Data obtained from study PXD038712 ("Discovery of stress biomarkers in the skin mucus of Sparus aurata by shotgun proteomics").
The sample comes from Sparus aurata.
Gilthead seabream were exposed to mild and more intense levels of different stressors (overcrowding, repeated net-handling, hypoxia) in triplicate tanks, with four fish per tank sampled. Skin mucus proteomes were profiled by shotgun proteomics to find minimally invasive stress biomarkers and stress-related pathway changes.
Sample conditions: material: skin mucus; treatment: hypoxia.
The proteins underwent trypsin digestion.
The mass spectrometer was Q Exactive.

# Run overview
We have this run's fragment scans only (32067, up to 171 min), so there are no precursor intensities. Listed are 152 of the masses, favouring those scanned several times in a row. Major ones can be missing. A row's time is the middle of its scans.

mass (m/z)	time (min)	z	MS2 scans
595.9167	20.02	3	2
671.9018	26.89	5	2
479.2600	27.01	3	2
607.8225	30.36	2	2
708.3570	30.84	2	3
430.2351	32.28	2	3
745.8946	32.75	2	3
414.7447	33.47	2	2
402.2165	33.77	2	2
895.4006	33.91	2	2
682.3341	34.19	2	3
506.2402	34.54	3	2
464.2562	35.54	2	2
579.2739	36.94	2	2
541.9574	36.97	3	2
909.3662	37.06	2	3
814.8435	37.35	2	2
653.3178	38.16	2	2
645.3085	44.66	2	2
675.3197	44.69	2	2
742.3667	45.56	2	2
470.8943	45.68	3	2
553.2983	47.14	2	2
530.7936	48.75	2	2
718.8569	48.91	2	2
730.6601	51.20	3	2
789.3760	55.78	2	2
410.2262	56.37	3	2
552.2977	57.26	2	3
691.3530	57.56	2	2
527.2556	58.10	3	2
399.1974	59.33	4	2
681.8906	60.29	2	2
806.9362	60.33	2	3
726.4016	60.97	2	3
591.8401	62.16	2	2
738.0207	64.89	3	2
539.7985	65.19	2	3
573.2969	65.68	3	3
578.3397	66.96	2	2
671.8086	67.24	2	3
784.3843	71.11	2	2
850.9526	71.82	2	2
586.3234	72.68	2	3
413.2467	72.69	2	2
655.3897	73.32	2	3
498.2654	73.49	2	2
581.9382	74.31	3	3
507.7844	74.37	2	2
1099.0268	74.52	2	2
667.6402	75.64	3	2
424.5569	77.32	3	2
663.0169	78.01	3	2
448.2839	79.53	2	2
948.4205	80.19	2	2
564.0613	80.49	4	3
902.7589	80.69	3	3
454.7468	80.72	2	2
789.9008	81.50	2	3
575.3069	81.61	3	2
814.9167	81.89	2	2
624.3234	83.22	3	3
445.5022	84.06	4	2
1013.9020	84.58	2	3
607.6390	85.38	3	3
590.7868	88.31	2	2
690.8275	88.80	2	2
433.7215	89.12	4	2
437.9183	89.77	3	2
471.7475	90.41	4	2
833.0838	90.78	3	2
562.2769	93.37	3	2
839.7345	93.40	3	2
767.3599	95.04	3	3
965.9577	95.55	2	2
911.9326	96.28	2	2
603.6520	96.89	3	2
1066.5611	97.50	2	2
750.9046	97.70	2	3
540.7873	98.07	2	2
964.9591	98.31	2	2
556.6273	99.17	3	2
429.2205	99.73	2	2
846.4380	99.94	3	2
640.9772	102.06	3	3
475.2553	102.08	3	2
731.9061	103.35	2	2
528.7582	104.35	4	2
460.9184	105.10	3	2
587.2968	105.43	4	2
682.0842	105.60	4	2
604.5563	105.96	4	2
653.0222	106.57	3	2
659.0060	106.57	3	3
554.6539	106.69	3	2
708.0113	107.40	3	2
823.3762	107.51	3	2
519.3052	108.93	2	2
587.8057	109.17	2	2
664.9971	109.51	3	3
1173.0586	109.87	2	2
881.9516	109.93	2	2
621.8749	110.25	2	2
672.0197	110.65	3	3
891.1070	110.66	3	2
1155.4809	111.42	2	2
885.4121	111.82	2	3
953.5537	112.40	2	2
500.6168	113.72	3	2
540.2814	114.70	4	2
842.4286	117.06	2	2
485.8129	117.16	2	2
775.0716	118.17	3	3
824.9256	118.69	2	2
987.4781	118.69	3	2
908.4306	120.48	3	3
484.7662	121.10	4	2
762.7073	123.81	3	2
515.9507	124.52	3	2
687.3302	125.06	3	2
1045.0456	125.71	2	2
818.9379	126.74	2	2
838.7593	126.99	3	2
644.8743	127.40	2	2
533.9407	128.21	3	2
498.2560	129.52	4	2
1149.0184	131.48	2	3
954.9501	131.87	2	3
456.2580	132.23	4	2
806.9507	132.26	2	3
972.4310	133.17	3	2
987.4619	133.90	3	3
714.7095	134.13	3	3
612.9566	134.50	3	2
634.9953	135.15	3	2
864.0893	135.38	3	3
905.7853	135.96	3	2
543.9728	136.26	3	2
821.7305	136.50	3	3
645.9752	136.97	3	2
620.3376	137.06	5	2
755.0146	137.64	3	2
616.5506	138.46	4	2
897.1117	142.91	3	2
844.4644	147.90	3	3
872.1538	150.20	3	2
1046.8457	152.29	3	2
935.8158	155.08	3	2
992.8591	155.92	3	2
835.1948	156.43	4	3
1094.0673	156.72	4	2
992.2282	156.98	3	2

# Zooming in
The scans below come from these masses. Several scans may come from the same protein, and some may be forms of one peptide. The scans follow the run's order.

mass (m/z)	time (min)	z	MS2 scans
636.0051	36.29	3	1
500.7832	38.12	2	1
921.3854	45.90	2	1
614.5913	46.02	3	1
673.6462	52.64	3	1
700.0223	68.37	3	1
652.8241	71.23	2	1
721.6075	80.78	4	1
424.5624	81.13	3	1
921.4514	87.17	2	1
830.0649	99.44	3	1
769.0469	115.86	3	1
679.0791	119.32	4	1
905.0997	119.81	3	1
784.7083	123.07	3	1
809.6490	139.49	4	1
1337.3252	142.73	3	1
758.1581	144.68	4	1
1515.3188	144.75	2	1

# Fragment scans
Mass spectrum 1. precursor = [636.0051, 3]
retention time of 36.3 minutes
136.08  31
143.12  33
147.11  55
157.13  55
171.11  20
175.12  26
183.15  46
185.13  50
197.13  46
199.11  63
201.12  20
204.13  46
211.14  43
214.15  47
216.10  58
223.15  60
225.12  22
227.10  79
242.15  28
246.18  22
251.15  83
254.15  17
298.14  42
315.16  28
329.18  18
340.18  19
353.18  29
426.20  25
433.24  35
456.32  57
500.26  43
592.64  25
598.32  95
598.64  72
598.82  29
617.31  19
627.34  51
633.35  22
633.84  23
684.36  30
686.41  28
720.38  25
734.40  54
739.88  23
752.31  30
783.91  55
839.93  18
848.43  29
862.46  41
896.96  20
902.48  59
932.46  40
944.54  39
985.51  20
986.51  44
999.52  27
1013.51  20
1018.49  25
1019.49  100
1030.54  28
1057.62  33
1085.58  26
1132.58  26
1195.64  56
Annotated peaks:
m/z 147.11: y1
m/z 204.13: y2
m/z 433.24: y4
m/z 633.35: y6
m/z 734.40: y7
m/z 862.46: y8
m/z 999.52: y9
m/z 500.26: y9^2+
m/z 1195.64: y11
m/z 633.84: y12^2+
m/z 684.36: y13^2+
m/z 783.91: y15^2+
m/z 848.43: y16^2+
m/z 896.96: y17^2+
m/z 211.14: b2
m/z 340.18: b3
m/z 315.16: y3-NH3
m/z 739.88: y14-NH3^2+
m/z 839.93: y16-NH3^2+
m/z 183.15: a2
m/z 298.14: internal PEA
m/z 426.20: internal PEAQ
First choice: LPEAQTAPVHQTSITQGK
P(correct): 99%
Alternatives: n/a

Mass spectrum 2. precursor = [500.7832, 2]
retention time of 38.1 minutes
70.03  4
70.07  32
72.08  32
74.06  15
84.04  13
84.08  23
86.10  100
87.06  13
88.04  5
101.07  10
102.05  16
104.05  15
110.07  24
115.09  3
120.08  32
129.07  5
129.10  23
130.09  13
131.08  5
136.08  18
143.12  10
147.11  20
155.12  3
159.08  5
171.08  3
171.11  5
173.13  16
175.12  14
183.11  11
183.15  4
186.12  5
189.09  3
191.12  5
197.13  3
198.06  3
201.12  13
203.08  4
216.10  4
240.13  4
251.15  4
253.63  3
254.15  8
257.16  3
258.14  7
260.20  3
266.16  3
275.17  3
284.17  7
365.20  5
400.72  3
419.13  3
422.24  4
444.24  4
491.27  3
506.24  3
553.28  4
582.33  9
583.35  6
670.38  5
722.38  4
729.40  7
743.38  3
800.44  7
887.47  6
Annotated peaks:
m/z 147.11: y1
m/z 284.17: y2
m/z 582.33: y5
m/z 729.40: y6
m/z 365.20: y6^2+
m/z 800.44: y7
m/z 400.72: y7^2+
m/z 887.47: y8
m/z 444.24: y8^2+
m/z 201.12: b2
m/z 129.10: y1-H2O
m/z 130.09: y1-NH3
m/z 266.16: y2-H2O
m/z 183.11: b2-H2O
m/z 254.15: b3-H2O
m/z 173.13: a2
m/z 131.08: internal SA-CO
m/z 159.08: internal SA
m/z 251.15: internal LH
m/z 84.04: imm(Q-NH3)
m/z 84.08: imm(K-NH3)
m/z 86.10: imm(L/I)
m/z 101.07: imm(Q)
m/z 110.07: imm(H)
m/z 120.08: imm(F)
First choice: LSAFGQLHK
P(correct): 99%
Alternatives: n/a

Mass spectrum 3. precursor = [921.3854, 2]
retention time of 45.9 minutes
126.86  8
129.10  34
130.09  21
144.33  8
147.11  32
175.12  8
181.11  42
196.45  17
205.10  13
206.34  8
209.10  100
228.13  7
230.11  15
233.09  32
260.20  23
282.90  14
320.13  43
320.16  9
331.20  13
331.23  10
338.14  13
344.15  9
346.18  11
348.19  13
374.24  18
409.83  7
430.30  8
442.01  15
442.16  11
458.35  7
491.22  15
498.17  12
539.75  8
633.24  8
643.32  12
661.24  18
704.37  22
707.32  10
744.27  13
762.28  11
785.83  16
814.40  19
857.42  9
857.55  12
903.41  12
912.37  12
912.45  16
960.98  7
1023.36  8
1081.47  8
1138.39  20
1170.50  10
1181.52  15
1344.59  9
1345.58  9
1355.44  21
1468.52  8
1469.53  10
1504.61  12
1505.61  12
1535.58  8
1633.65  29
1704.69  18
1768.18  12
Annotated peaks:
m/z 147.11: y1
m/z 260.20: y2
m/z 374.24: y3
m/z 704.37: y6
m/z 1181.52: y10
m/z 1344.59: y11
m/z 1504.61: y12
m/z 1633.65: y13
m/z 1704.69: y14
m/z 209.10: b2
m/z 338.14: b3
m/z 498.17: b4
m/z 661.24: b5
m/z 762.28: b6
m/z 1023.36: b8
m/z 1138.39: b9
m/z 1355.44: b11
m/z 1468.52: b12
m/z 129.10: y1-H2O
m/z 130.09: y1-NH3
m/z 320.13: b3-H2O
m/z 744.27: b6-H2O
m/z 181.11: a2
m/z 633.24: a5
m/z 912.37: precursor-H2O^2+
m/z 228.13: internal LN
m/z 1469.53: b12 isotope
m/z 1505.61: y12 isotope
First choice: HAEC[Carbamidomethyl]YTC[Carbamidomethyl]TDC[Carbamidomethyl]GLNLK
P(correct): 99%
Alternatives: n/a

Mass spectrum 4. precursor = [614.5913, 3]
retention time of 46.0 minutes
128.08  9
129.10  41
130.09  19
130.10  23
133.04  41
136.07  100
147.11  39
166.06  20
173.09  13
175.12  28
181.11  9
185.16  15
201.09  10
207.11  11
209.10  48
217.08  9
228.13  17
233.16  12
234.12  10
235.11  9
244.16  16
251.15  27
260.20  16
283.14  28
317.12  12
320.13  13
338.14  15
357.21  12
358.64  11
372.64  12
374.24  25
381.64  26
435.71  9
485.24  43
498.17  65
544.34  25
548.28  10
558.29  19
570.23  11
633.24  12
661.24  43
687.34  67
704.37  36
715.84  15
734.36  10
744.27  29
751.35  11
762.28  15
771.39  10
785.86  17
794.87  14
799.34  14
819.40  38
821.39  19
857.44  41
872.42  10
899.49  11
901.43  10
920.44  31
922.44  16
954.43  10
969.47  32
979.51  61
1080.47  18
The same neutral mass as scan 3, in a different charge state and at about the same time. Recurring here: that scan's b3, b4, b5, b6, y1, y2, y3 and y6.
Annotated peaks:
m/z 147.11: y1
m/z 260.20: y2
m/z 374.24: y3
m/z 244.16: y4^2+
m/z 544.34: y5
m/z 704.37: y6
m/z 819.40: y7
m/z 920.44: y8
m/z 1080.47: y9
m/z 209.10: b2
m/z 338.14: b3
m/z 498.17: b4
m/z 661.24: b5
m/z 762.28: b6
m/z 381.64: b6^2+
m/z 129.10: y1-H2O
m/z 130.09: y1-NH3
m/z 357.21: y3-NH3
m/z 687.34: y6-NH3
m/z 320.13: b3-H2O
m/z 744.27: b6-H2O
m/z 372.64: b6-H2O^2+
m/z 181.11: a2
m/z 633.24: a5
m/z 173.09: internal AE-CO
m/z 201.09: internal AE
m/z 217.08: internal TD
m/z 228.13: internal LN
m/z 133.04: imm(C(cam))
m/z 136.07: imm(Y)
First choice: HAEC[Carbamidomethyl]YTC[Carbamidomethyl]TDC[Carbamidomethyl]GLNLK
P(correct): 99%
Alternatives: n/a

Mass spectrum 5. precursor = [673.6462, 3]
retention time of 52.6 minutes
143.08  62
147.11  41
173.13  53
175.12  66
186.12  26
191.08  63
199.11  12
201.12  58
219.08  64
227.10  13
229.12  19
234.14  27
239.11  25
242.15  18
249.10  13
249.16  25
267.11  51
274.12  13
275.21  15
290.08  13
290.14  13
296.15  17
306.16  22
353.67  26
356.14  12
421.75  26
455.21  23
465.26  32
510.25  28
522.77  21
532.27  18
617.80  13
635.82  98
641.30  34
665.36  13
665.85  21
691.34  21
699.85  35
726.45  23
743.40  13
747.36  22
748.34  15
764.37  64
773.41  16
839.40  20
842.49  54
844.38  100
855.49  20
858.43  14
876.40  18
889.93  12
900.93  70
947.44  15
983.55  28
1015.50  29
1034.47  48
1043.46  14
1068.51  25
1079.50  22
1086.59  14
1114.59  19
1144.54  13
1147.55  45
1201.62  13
Annotated peaks:
m/z 175.12: y1
m/z 773.41: y7
m/z 465.26: y8^2+
m/z 522.77: y9^2+
m/z 635.82: y11^2+
m/z 699.85: y12^2+
m/z 764.37: y13^2+
m/z 844.38: y14^2+
m/z 900.93: y15^2+
m/z 219.08: b2
m/z 186.12: y3-H2O^2+
m/z 691.34: y12-NH3^2+
m/z 191.08: a2
First choice: SMLC[Carbamidomethyl]EQPEDRPEASTLR
P(correct): 99%
Alternatives: n/a
Probable co-eluting peptide: RIITLEEQMSK [z=2] - y1 147.11, y2 234.14, b6 726.45, b7 855.49, b8 983.55, b9 1114.59, b10 1201.62

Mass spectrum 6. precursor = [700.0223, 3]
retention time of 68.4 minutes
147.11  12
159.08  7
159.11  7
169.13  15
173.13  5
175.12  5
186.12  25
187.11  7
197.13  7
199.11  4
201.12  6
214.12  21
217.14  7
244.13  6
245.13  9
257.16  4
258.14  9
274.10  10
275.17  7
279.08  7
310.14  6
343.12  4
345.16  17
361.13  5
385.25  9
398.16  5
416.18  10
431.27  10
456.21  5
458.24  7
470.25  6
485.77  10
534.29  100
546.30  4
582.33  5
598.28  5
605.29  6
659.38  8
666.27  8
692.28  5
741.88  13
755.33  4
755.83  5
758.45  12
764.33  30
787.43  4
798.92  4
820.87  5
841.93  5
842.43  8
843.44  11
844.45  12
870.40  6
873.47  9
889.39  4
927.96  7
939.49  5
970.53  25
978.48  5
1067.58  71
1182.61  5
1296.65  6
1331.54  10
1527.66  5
Annotated peaks:
m/z 147.11: y1
m/z 275.17: y2
m/z 431.27: y3
m/z 546.30: y4
m/z 659.38: y5
m/z 758.45: y6
m/z 873.47: y7
m/z 970.53: y8
m/z 485.77: y8^2+
m/z 1067.58: y9
m/z 534.29: y9^2+
m/z 1182.61: y10
m/z 1296.65: y11
m/z 741.88: y13^2+
m/z 841.93: y15^2+
m/z 927.96: y17^2+
m/z 978.48: y18^2+
m/z 244.13: b3
m/z 416.18: b5
m/z 257.16: y2-H2O
m/z 258.14: y2-NH3
m/z 398.16: b5-H2O
m/z 598.28: b7-H2O
m/z 159.08: internal TG
m/z 159.11: internal SV-CO
m/z 173.13: internal SL-CO
m/z 187.11: internal SV
m/z 201.12: internal SL
m/z 274.10: internal TGD
m/z 310.14: internal DPP
m/z 361.13: internal TGDS
m/z 842.43: y15^2+ isotope
First choice: AATGDSLSVNDPPDVLDRQK
P(correct): 90%
Alternatives: n/a
Probable co-eluting peptide: NVMLLPVGSSDDGAHSQNEK [z=3] - b2 214.12, b3 345.16, b4 458.24, y5 605.29, y8 870.40, y13 1331.54, y15 1527.66

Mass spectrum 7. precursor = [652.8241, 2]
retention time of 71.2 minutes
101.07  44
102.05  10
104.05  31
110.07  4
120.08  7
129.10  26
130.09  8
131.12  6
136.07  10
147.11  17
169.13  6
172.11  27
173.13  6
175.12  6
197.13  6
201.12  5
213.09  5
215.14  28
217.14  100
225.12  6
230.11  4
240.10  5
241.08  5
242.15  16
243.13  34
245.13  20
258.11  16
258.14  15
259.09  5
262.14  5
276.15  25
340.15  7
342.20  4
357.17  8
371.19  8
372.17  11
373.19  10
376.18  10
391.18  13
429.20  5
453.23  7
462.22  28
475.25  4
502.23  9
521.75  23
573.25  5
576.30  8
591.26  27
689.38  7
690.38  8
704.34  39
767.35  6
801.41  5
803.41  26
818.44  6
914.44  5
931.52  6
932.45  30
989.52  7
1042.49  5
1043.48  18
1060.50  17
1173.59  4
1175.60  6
Annotated peaks:
m/z 147.11: y1
m/z 276.15: y2
m/z 391.18: y3
m/z 462.22: y4
m/z 591.26: y5
m/z 704.34: y6
m/z 803.41: y7
m/z 932.45: y8
m/z 1173.59: y10
m/z 245.13: b2
m/z 373.19: b3
m/z 502.23: b4
m/z 129.10: y1-H2O
m/z 130.09: y1-NH3
m/z 258.14: y2-H2O
m/z 573.25: y5-H2O
m/z 914.44: y8-H2O
m/z 1042.49: y9-H2O
m/z 1043.48: y9-NH3
m/z 521.75: y9-H2O^2+
m/z 217.14: a2
m/z 230.11: internal QE-CO
m/z 240.10: internal QE-H2O
m/z 242.15: internal LQ
m/z 258.11: internal QE
m/z 342.20: internal EVL
m/z 357.17: internal QEV
m/z 371.19: internal LQE
m/z 429.20: internal LEAD
m/z 101.07: imm(Q)
m/z 102.05: imm(E)
m/z 104.05: imm(M)
First choice: MLQEVLEADEK
P(correct): 99%
Alternatives: n/a
Probable co-eluting peptide: IEELQLTVNDK [z=2] - b2 243.13, y2 262.14, b3 372.17, y3 376.18, y4 475.25, y5 576.30, y6 689.38

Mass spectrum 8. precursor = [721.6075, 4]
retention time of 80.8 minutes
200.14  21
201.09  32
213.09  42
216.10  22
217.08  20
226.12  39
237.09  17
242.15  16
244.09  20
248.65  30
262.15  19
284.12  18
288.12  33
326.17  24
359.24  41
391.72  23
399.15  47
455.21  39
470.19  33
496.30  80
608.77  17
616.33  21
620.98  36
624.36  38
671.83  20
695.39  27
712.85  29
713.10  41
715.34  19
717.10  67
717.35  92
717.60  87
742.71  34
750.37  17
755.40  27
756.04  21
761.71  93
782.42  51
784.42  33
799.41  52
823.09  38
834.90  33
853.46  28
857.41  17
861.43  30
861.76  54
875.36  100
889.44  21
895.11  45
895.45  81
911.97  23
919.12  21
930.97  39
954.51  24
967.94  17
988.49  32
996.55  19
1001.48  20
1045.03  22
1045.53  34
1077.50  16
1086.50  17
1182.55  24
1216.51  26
Annotated peaks:
m/z 359.24: y3
m/z 496.30: y4
m/z 248.65: y4^2+
m/z 624.36: y5
m/z 695.39: y6
m/z 782.42: y7
m/z 391.72: y7^2+
m/z 853.46: y8
m/z 954.51: y9
m/z 930.97: y16^2+
m/z 620.98: y16^3+
m/z 988.49: y17^2+
m/z 1045.03: y18^2+
m/z 742.71: y19^3+
m/z 761.71: y20^3+
m/z 799.41: y21^3+
m/z 823.09: y22^3+
m/z 861.43: y23^3+
m/z 895.11: y24^3+
m/z 201.09: b2
m/z 284.12: b3-H2O
m/z 399.15: b4-H2O
m/z 470.19: b5-H2O
m/z 1086.50: b20-NH3^2+
m/z 717.10: precursor-H2O^4+
m/z 717.35: precursor-NH3^4+
m/z 217.08: internal TD
m/z 242.15: internal AIG
m/z 288.12: internal ATD
m/z 717.60: precursor-NH3^4+ isotope
m/z 861.76: y23^3+ isotope
m/z 895.45: y24^3+ isotope
m/z 1045.53: y18^2+ isotope
First choice: EATDAIGHLDHQQREDITASAQHALR
P(correct): 99%
Alternatives: n/a

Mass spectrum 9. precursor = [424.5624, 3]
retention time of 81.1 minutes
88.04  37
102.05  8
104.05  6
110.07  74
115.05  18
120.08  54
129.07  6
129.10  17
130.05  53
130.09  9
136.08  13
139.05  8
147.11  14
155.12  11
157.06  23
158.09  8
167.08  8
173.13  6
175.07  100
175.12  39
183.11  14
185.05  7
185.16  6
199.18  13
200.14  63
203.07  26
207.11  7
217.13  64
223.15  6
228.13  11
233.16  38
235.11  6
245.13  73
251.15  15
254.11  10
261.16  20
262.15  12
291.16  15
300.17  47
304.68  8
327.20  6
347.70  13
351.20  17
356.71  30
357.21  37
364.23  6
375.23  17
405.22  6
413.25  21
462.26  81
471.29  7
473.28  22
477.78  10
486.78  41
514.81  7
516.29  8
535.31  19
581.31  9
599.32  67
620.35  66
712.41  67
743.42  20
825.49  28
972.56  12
Annotated peaks:
m/z 175.12: y1
m/z 262.15: y2
m/z 375.23: y3
m/z 462.26: y4
m/z 599.32: y5
m/z 300.17: y5^2+
m/z 712.41: y6
m/z 356.71: y6^2+
m/z 825.49: y7
m/z 413.25: y7^2+
m/z 972.56: y8
m/z 486.78: y8^2+
m/z 535.31: y9^2+
m/z 357.21: y9^3+
m/z 203.07: b2
m/z 158.09: y1-NH3
m/z 581.31: y5-H2O
m/z 291.16: y5-H2O^2+
m/z 347.70: y6-H2O^2+
m/z 477.78: y8-H2O^2+
m/z 185.05: b2-H2O
m/z 88.04: a1
m/z 175.07: a2
m/z 217.13: internal PF-CO
m/z 223.15: internal LH-CO
m/z 233.16: internal FI-CO
m/z 245.13: internal PF
m/z 251.15: internal LH
m/z 261.16: internal FI
m/z 364.23: internal ILH
m/z 471.29: internal PFIL
m/z 110.07: imm(H)
m/z 120.08: imm(F)
First choice: DSPFILHSISR
P(correct): 99%
Alternatives: n/a

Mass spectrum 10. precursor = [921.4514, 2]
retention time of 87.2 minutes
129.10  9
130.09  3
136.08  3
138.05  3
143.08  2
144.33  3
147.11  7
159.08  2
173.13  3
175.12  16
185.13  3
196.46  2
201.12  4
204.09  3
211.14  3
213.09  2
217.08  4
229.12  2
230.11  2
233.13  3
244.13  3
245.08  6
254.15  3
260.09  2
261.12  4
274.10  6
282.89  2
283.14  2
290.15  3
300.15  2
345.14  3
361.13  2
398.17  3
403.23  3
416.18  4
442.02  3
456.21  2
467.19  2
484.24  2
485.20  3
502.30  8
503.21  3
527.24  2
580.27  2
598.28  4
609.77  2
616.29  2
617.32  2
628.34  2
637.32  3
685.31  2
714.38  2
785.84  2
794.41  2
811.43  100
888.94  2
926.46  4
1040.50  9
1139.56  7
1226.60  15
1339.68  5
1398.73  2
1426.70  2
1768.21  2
Against scan 6, this peptide measures about 256.16 Da lighter. Recurring here: that scan's b3 and b5. Moved by the same mass: scan 6's y3 to 175.12 (y1 here), y4 to 290.15 (y2 here), y5 to 403.23 (y3 here), y6 to 502.30 (y4 here), y7 to 617.32 (y5 here).
Annotated peaks:
m/z 175.12: y1
m/z 290.15: y2
m/z 403.23: y3
m/z 502.30: y4
m/z 617.32: y5
m/z 714.38: y6
m/z 811.43: y7
m/z 926.46: y8
m/z 1040.50: y9
m/z 1139.56: y10
m/z 1226.60: y11
m/z 1339.68: y12
m/z 1426.70: y13
m/z 143.08: b2
m/z 244.13: b3
m/z 416.18: b5
m/z 503.21: b6
m/z 616.29: b7
m/z 794.41: y7-NH3
m/z 283.14: b4-H2O
m/z 398.17: b5-H2O
m/z 485.20: b6-H2O
m/z 598.28: b7-H2O
m/z 685.31: b8-H2O
m/z 159.08: internal TG
m/z 173.13: internal SL-CO
m/z 201.12: internal SL
m/z 213.09: internal DP
m/z 229.12: internal LD
m/z 230.11: internal ATG
m/z 260.09: internal GDS
m/z 274.10: internal TGD
m/z 345.14: internal ATGD
m/z 361.13: internal TGDS
m/z 637.32: internal PPDVLD
First choice: AATGDSLSVNDPPDVLDR
P(correct): 99%
Alternatives: n/a

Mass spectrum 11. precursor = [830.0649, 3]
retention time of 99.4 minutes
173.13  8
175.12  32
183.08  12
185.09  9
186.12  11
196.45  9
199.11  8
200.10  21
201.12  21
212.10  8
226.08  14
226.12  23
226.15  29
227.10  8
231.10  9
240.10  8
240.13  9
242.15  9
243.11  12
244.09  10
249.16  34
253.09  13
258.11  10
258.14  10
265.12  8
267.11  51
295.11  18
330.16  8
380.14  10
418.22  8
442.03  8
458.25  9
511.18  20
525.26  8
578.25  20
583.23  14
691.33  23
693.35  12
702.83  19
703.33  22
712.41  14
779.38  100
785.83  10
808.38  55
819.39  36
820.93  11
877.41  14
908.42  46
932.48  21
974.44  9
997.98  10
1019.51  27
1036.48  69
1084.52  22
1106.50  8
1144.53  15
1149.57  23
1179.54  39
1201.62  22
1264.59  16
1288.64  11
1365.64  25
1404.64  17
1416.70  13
Annotated peaks:
m/z 175.12: y1
m/z 418.22: y3
m/z 578.25: y4
m/z 691.33: y5
m/z 819.39: y6
m/z 932.48: y7
m/z 1019.51: y8
m/z 1179.54: y9
m/z 1404.64: y11
m/z 702.83: y11^2+
m/z 1106.50: y19^2+
m/z 1084.52: b10
m/z 249.16: a2
m/z 525.26: internal PKPDS
m/z 583.23: internal PDSPAD
m/z 703.33: y11^2+ isotope
First choice: YIPKPDSPADPQC[Carbamidomethyl]SIQLC[Carbamidomethyl]GWR
P(correct): 99%
Alternatives: n/a

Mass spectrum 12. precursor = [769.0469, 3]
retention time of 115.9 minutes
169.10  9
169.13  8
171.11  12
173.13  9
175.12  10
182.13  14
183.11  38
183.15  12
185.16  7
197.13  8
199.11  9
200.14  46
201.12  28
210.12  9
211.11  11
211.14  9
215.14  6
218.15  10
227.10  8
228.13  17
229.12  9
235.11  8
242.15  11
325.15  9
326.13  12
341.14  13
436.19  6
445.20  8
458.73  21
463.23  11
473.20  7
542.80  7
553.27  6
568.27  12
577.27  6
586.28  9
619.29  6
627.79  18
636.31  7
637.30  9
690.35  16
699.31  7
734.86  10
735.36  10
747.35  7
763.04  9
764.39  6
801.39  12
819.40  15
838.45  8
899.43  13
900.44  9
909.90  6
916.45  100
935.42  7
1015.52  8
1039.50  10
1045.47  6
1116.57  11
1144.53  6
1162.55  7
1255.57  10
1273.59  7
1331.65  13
Annotated peaks:
m/z 218.15: y2
m/z 463.23: y4
m/z 690.35: y6
m/z 819.40: y7
m/z 916.45: y8
m/z 458.73: y8^2+
m/z 1015.52: y9
m/z 1116.57: y10
m/z 1331.65: y12
m/z 734.86: y13^2+
m/z 1039.50: y18^2+
m/z 228.13: b2
m/z 201.12: y2-NH3
m/z 801.39: y7-H2O
m/z 899.43: y8-NH3
m/z 210.12: b2-H2O
m/z 211.11: b2-NH3
m/z 325.15: b3-H2O
m/z 326.13: b3-NH3
m/z 473.20: b4-NH3
m/z 619.29: b5-H2O
m/z 586.28: b10-H2O^2+
m/z 1273.59: b11-NH3
m/z 200.14: a2
m/z 763.04: precursor-H2O^3+
m/z 169.13: internal VP-CO
m/z 197.13: internal VP
m/z 199.11: internal PE-CO
m/z 227.10: internal PE
m/z 235.11: internal FS
m/z 341.14: internal PEN
m/z 568.27: internal PENLN
m/z 699.31: internal PENLNM
m/z 735.36: y13^2+ isotope
First choice: QVDFFSLHSQTVPENLNMAK
P(correct): 99%
Alternatives: n/a

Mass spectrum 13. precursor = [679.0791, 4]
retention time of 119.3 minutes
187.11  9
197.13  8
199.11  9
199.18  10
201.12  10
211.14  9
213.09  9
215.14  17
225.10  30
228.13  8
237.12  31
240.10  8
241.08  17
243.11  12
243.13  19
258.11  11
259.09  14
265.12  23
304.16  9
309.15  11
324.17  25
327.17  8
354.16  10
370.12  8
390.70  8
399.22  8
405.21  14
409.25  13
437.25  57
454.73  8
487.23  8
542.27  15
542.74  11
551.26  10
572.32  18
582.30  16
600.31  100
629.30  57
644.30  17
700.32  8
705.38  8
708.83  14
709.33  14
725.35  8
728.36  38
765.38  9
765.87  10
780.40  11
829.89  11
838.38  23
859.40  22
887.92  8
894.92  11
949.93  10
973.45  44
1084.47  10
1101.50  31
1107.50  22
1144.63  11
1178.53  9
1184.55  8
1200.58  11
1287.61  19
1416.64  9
Annotated peaks:
m/z 304.16: y2
m/z 405.21: y3
m/z 542.27: y4
m/z 629.30: y5
m/z 728.36: y6
m/z 859.40: y7
m/z 973.45: y8
m/z 487.23: y8^2+
m/z 1101.50: y9
m/z 551.26: y9^2+
m/z 1200.58: y10
m/z 1287.61: y11
m/z 644.30: y11^2+
m/z 1416.64: y12
m/z 708.83: y12^2+
m/z 765.38: y13^2+
m/z 829.89: y14^2+
m/z 225.10: b2
m/z 324.17: b3
m/z 437.25: b4
m/z 600.31: b5
m/z 1184.55: b10
m/z 1084.47: y9-NH3
m/z 542.74: y9-NH3^2+
m/z 949.93: y16-NH3^2+
m/z 582.30: b5-H2O
m/z 780.40: b7-H2O
m/z 390.70: b7-H2O^2+
m/z 454.73: b8-H2O^2+
m/z 409.25: a4
m/z 572.32: a5
m/z 187.11: internal SV
m/z 199.11: internal PT
m/z 215.14: internal EL-CO
m/z 228.13: internal VQ
m/z 240.10: internal QE-H2O
m/z 241.08: internal EE-H2O
m/z 243.11: internal QN
m/z 243.13: internal EL
m/z 258.11: internal QE
m/z 259.09: internal EE
m/z 309.15: internal PTQ-H2O
m/z 327.17: internal PTQ
m/z 709.33: y12^2+ isotope
m/z 765.87: y13^2+ isotope
First choice: HSVIYPTQEELESVQNMVSHTER
P(correct): 99%
Alternatives: n/a

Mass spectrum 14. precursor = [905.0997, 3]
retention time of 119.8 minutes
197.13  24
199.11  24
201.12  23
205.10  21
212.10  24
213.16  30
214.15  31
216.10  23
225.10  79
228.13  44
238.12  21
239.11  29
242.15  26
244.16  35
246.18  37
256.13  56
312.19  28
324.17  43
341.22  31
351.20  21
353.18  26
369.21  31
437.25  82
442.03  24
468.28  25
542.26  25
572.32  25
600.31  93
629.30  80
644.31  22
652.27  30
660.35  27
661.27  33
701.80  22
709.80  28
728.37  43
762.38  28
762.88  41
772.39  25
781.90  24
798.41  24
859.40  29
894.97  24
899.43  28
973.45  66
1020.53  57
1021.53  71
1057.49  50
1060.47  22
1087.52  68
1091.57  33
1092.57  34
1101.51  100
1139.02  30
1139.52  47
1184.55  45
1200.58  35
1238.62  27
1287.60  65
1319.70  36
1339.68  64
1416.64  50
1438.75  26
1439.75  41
Same neutral mass as scan 13, at another charge and at about the same time. Recurring here: scan 13's y6, y7, y8, y9, y10, y11, y11^2+ and y12.
Annotated peaks:
m/z 542.26: y4
m/z 629.30: y5
m/z 728.37: y6
m/z 859.40: y7
m/z 973.45: y8
m/z 1101.51: y9
m/z 1200.58: y10
m/z 1287.60: y11
m/z 644.31: y11^2+
m/z 1416.64: y12
m/z 1057.49: y18^2+
m/z 1139.02: y19^2+
m/z 225.10: b2
m/z 324.17: b3
m/z 437.25: b4
m/z 600.31: b5
m/z 798.41: b7
m/z 1184.55: b10
m/z 572.32: a5
m/z 899.43: precursor-NH3^3+
m/z 199.11: internal PT
m/z 213.16: internal VI
m/z 228.13: internal VQ
m/z 239.11: internal HT
m/z 1139.52: y19^2+ isotope
First choice: HSVIYPTQEELESVQNMVSHTER
P(correct): 99%
Alternatives: n/a

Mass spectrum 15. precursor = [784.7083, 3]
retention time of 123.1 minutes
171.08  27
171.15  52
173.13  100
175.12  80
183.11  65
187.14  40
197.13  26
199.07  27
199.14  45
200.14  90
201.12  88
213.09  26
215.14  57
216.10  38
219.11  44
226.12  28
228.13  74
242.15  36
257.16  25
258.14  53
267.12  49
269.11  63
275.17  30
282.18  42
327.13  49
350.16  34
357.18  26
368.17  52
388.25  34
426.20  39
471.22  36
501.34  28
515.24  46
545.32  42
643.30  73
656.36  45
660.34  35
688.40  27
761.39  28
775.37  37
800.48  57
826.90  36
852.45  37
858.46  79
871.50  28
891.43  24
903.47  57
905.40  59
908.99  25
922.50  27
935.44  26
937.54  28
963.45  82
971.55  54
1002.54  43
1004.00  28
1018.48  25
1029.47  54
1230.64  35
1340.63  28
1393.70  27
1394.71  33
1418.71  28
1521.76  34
Annotated peaks:
m/z 275.17: y2
m/z 388.25: y3
m/z 501.34: y4
m/z 858.46: y7
m/z 971.55: y8
m/z 269.11: b2
m/z 368.17: b3
m/z 515.24: b4
m/z 643.30: b5
m/z 905.40: b7
m/z 257.16: y2-H2O
m/z 258.14: y2-NH3
m/z 350.16: b3-H2O
m/z 357.18: internal DQL
m/z 471.22: internal LNDQ
First choice: HMVFQFDC[Carbamidomethyl]TNTLNDQLLQK
P(correct): 99%
Alternatives: n/a

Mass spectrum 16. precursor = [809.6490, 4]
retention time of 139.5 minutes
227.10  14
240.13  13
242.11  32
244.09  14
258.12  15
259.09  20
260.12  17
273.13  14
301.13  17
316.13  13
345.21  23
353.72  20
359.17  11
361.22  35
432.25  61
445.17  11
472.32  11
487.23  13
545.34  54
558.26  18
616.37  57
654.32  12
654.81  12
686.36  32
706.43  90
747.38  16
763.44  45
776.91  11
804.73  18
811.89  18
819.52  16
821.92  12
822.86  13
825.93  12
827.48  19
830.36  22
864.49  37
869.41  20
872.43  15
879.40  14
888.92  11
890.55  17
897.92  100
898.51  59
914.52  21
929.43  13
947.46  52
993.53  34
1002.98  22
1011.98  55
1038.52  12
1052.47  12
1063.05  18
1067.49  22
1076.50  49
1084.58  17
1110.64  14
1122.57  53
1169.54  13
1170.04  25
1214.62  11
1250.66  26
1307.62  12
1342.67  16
Annotated peaks:
m/z 361.22: y3
m/z 432.25: y4
m/z 545.34: y5
m/z 616.37: y6
m/z 763.44: y7
m/z 864.49: y8
m/z 993.53: y9
m/z 1122.57: y10
m/z 1250.66: y11
m/z 747.38: y13^2+
m/z 811.89: y14^2+
m/z 869.41: y15^2+
m/z 897.92: y16^2+
m/z 947.46: y17^2+
m/z 1011.98: y18^2+
m/z 1076.50: y19^2+
m/z 1169.54: y20^2+
m/z 827.48: b8
m/z 898.51: b9
m/z 1084.58: b10
m/z 1342.67: b12
m/z 888.92: y16-H2O^2+
m/z 1002.98: y18-H2O^2+
m/z 1067.49: y19-H2O^2+
m/z 244.09: internal EN
m/z 258.12: internal AW
m/z 259.09: internal EE
m/z 316.13: internal WE
m/z 359.17: internal PNF
m/z 445.17: internal WEE
m/z 487.23: internal PNFGA
m/z 558.26: internal PNFGAA
m/z 1170.04: y20^2+ isotope
First choice: VLKPNFGAAWEEVGDENEKEETFALASVR
P(correct): 90%
Alternatives: n/a

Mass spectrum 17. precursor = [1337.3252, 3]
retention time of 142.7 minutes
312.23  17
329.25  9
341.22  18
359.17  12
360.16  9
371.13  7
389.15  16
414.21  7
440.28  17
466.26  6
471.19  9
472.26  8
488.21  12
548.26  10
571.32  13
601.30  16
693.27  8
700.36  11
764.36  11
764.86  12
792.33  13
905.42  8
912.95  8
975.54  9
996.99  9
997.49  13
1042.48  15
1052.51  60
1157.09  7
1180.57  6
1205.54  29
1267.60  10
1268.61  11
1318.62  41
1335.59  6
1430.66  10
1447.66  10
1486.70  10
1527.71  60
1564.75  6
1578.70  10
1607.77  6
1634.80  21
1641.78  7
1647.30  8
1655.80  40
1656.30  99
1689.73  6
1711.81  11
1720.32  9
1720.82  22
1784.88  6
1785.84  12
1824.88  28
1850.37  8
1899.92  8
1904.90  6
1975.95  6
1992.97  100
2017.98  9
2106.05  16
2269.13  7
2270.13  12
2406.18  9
Annotated peaks:
m/z 1052.51: y9
m/z 1180.57: y10
m/z 1267.60: y11
m/z 1430.66: y12
m/z 1527.71: y13
m/z 764.36: y13^2+
m/z 1824.88: y16
m/z 912.95: y16^2+
m/z 1992.97: y18
m/z 996.99: y18^2+
m/z 2106.05: y19
m/z 2269.13: y20
m/z 2406.18: y21
m/z 1655.80: y29^2+
m/z 1720.32: y30^2+
m/z 1785.84: y31^2+
m/z 312.23: b3
m/z 440.28: b4
m/z 571.32: b5
m/z 700.36: b6
m/z 1904.90: b16
m/z 2017.98: b17
m/z 1975.95: y18-NH3
m/z 1711.81: y30-NH3^2+
m/z 341.22: internal LVQ
m/z 359.17: internal VQM
m/z 371.13: internal QME-H2O
m/z 389.15: internal QME
m/z 414.21: internal IHY
m/z 466.26: internal PAPSL
m/z 472.26: internal LVQM
m/z 488.21: internal VQME
m/z 693.27: internal PSESYE
m/z 764.86: y13^2+ isotope
m/z 997.49: y18^2+ isotope
m/z 1268.61: y11 isotope
m/z 1656.30: y29^2+ isotope
m/z 1720.82: y30^2+ isotope
m/z 2270.13: y20 isotope
First choice: VLVQMEPSESYEVIHYIPAPSLPYSQPGSC[Carbamidomethyl]YTLVR
P(correct): 90%
Alternatives: n/a

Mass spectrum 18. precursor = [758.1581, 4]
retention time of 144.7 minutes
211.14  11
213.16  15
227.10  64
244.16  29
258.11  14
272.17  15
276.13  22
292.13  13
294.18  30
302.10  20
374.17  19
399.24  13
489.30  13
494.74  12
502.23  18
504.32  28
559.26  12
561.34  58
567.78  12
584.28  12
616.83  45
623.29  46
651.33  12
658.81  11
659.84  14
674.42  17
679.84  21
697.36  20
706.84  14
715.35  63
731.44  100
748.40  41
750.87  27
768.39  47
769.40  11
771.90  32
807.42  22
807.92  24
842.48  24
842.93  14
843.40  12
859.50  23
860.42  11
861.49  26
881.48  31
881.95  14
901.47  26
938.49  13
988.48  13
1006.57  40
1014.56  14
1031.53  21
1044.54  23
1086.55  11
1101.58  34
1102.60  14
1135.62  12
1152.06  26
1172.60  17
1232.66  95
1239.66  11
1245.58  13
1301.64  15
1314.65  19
Annotated peaks:
m/z 294.18: y2
m/z 504.32: y4
m/z 561.34: y5
m/z 674.42: y6
m/z 731.44: y7
m/z 859.50: y8
m/z 1006.57: y9
m/z 1135.62: y10
m/z 1232.66: y11
m/z 616.83: y11^2+
m/z 881.48: b8
m/z 1044.54: b9
m/z 1172.60: b10
m/z 1301.64: b11
m/z 651.33: b11^2+
m/z 715.35: b12^2+
m/z 771.90: b13^2+
m/z 807.42: b14^2+
m/z 842.93: b15^2+
m/z 842.48: y8-NH3
m/z 706.84: b12-NH3^2+
m/z 211.14: internal IP
m/z 227.10: internal PE
m/z 258.11: internal QE
m/z 276.13: internal FQ
m/z 292.13: internal YQ
m/z 374.17: internal PEF
m/z 502.23: internal PEFQ
m/z 584.28: internal PSRQD
m/z 697.36: internal PSRQDI
m/z 807.92: b14^2+ isotope
First choice: LAPSRQDIYQEQLAAIPEFQGLGPLFK
P(correct): 99%
Alternatives: n/a
Probable co-eluting peptide: LVWIESDKDVEVLMQTLQK [z=3] - b2 213.16, b3 399.24, y4 489.30, y6 748.40, y7 861.49, b11 1314.65

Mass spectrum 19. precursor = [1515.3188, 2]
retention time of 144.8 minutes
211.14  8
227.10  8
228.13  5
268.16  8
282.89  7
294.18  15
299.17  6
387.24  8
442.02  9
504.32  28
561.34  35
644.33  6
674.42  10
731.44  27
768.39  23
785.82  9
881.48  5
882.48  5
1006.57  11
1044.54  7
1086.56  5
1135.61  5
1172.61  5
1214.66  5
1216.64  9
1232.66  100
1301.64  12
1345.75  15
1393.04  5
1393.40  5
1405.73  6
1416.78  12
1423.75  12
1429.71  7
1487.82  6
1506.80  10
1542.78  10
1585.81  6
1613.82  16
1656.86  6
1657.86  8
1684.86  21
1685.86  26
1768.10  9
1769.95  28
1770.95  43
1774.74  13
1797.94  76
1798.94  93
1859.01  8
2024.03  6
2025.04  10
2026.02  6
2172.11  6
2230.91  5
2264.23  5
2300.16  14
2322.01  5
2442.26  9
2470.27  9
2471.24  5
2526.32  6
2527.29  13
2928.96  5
Same neutral mass as scan 18, at another charge and at about the same time. The peaks in common include that scan's y2, y4, y5, y6, y7, y9, y10 and y11.
Annotated peaks:
m/z 294.18: y2
m/z 504.32: y4
m/z 561.34: y5
m/z 674.42: y6
m/z 731.44: y7
m/z 1006.57: y9
m/z 1135.61: y10
m/z 1232.66: y11
m/z 1345.75: y12
m/z 1416.78: y13
m/z 1487.82: y14
m/z 768.39: b7
m/z 881.48: b8
m/z 1044.54: b9
m/z 1172.61: b10
m/z 1301.64: b11
m/z 1429.71: b12
m/z 1542.78: b13
m/z 1613.82: b14
m/z 1684.86: b15
m/z 1797.94: b16
m/z 2024.03: b18
m/z 2526.32: b23
m/z 1214.66: y11-H2O
m/z 1656.86: a15
m/z 1769.95: a16
m/z 1506.80: precursor-NH3^2+
m/z 211.14: internal IP
m/z 227.10: internal PE
m/z 228.13: internal GLG
m/z 268.16: internal LGP
m/z 299.17: internal QGL
m/z 882.48: b8 isotope
m/z 1657.86: a15 isotope
m/z 1685.86: b15 isotope
m/z 1770.95: a16 isotope
m/z 1798.94: b16 isotope
m/z 2025.04: b18 isotope
First choice: LAPSRQDIYQEQLAAIPEFQGLGPLFK
P(correct): 90%
Alternatives: n/a

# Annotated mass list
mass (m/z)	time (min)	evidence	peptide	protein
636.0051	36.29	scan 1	LPEAQTAPVHQTSITQGK	Eukaryotic translation initiation factor 2-alpha kinase 2 (A0A671VI40)
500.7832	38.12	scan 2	LSAFGQLHK	ILF3
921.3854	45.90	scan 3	HAEC[Carbamidomethyl]YTC[Carbamidomethyl]TDC[Carbamidomethyl]GLNLK	PDLIM2
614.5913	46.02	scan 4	HAEC[Carbamidomethyl]YTC[Carbamidomethyl]TDC[Carbamidomethyl]GLNLK	PDLIM2
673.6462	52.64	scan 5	SMLC[Carbamidomethyl]EQPEDRPEASTLR	Eukaryotic translation initiation factor 2-alpha kinase 2 (A0A671VI40)
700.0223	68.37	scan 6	AATGDSLSVNDPPDVLDRQK	ILF3
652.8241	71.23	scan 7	MLQEVLEADEK	PDLIM2
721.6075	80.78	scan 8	EATDAIGHLDHQQREDITASAQHALR	ILF3
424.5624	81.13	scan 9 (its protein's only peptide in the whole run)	DSPFILHSISR	Serine protease (A0A671UG54) (rests on one peptide)
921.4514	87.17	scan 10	AATGDSLSVNDPPDVLDR	ILF3
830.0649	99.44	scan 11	YIPKPDSPADPQC[Carbamidomethyl]SIQLC[Carbamidomethyl]GWR	NSUN2
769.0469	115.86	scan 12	QVDFFSLHSQTVPENLNMAK	ARFGAP3
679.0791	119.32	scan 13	HSVIYPTQEELESVQNMVSHTER	ILF3
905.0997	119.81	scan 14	HSVIYPTQEELESVQNMVSHTER	ILF3
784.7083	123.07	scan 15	HMVFQFDC[Carbamidomethyl]TNTLNDQLLQK	COPG2
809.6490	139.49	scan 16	VLKPNFGAAWEEVGDENEKEETFALASVR	COPG2
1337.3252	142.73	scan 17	VLVQMEPSESYEVIHYIPAPSLPYSQPGSC[Carbamidomethyl]YTLVR	COPG2
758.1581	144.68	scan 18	LAPSRQDIYQEQLAAIPEFQGLGPLFK	COPG2
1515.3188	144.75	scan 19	LAPSRQDIYQEQLAAIPEFQGLGPLFK	COPG2

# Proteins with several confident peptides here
- Scans 1 and 5: 2 peptides of Eukaryotic translation initiation factor 2-alpha kinase 2 (A0A671VI40). These scans cover residues 77-94 and 416-432 of its 454 residues.
- Scans 2, 6, 8, 10, 13 and 14: 5 peptides of Interleukin enhancer binding factor 3b (ILF3, A0A671Y3T2). These scans cover residues 24-46, 179-198 and 294-328 of its 862 residues.
- Scans 3, 4 and 7: 2 peptides of PDZ and LIM domain protein 2 (PDLIM2, A0A671U7W3). These scans cover residues 256-266 and 317-331 of its 366 residues.
- Scans 15, 16, 17, 18 and 19: 4 peptides of Coatomer subunit gamma (COPG2, A0A671Z1E9). These scans cover residues 605-631, 657-710 and 766-794 of its 873 residues.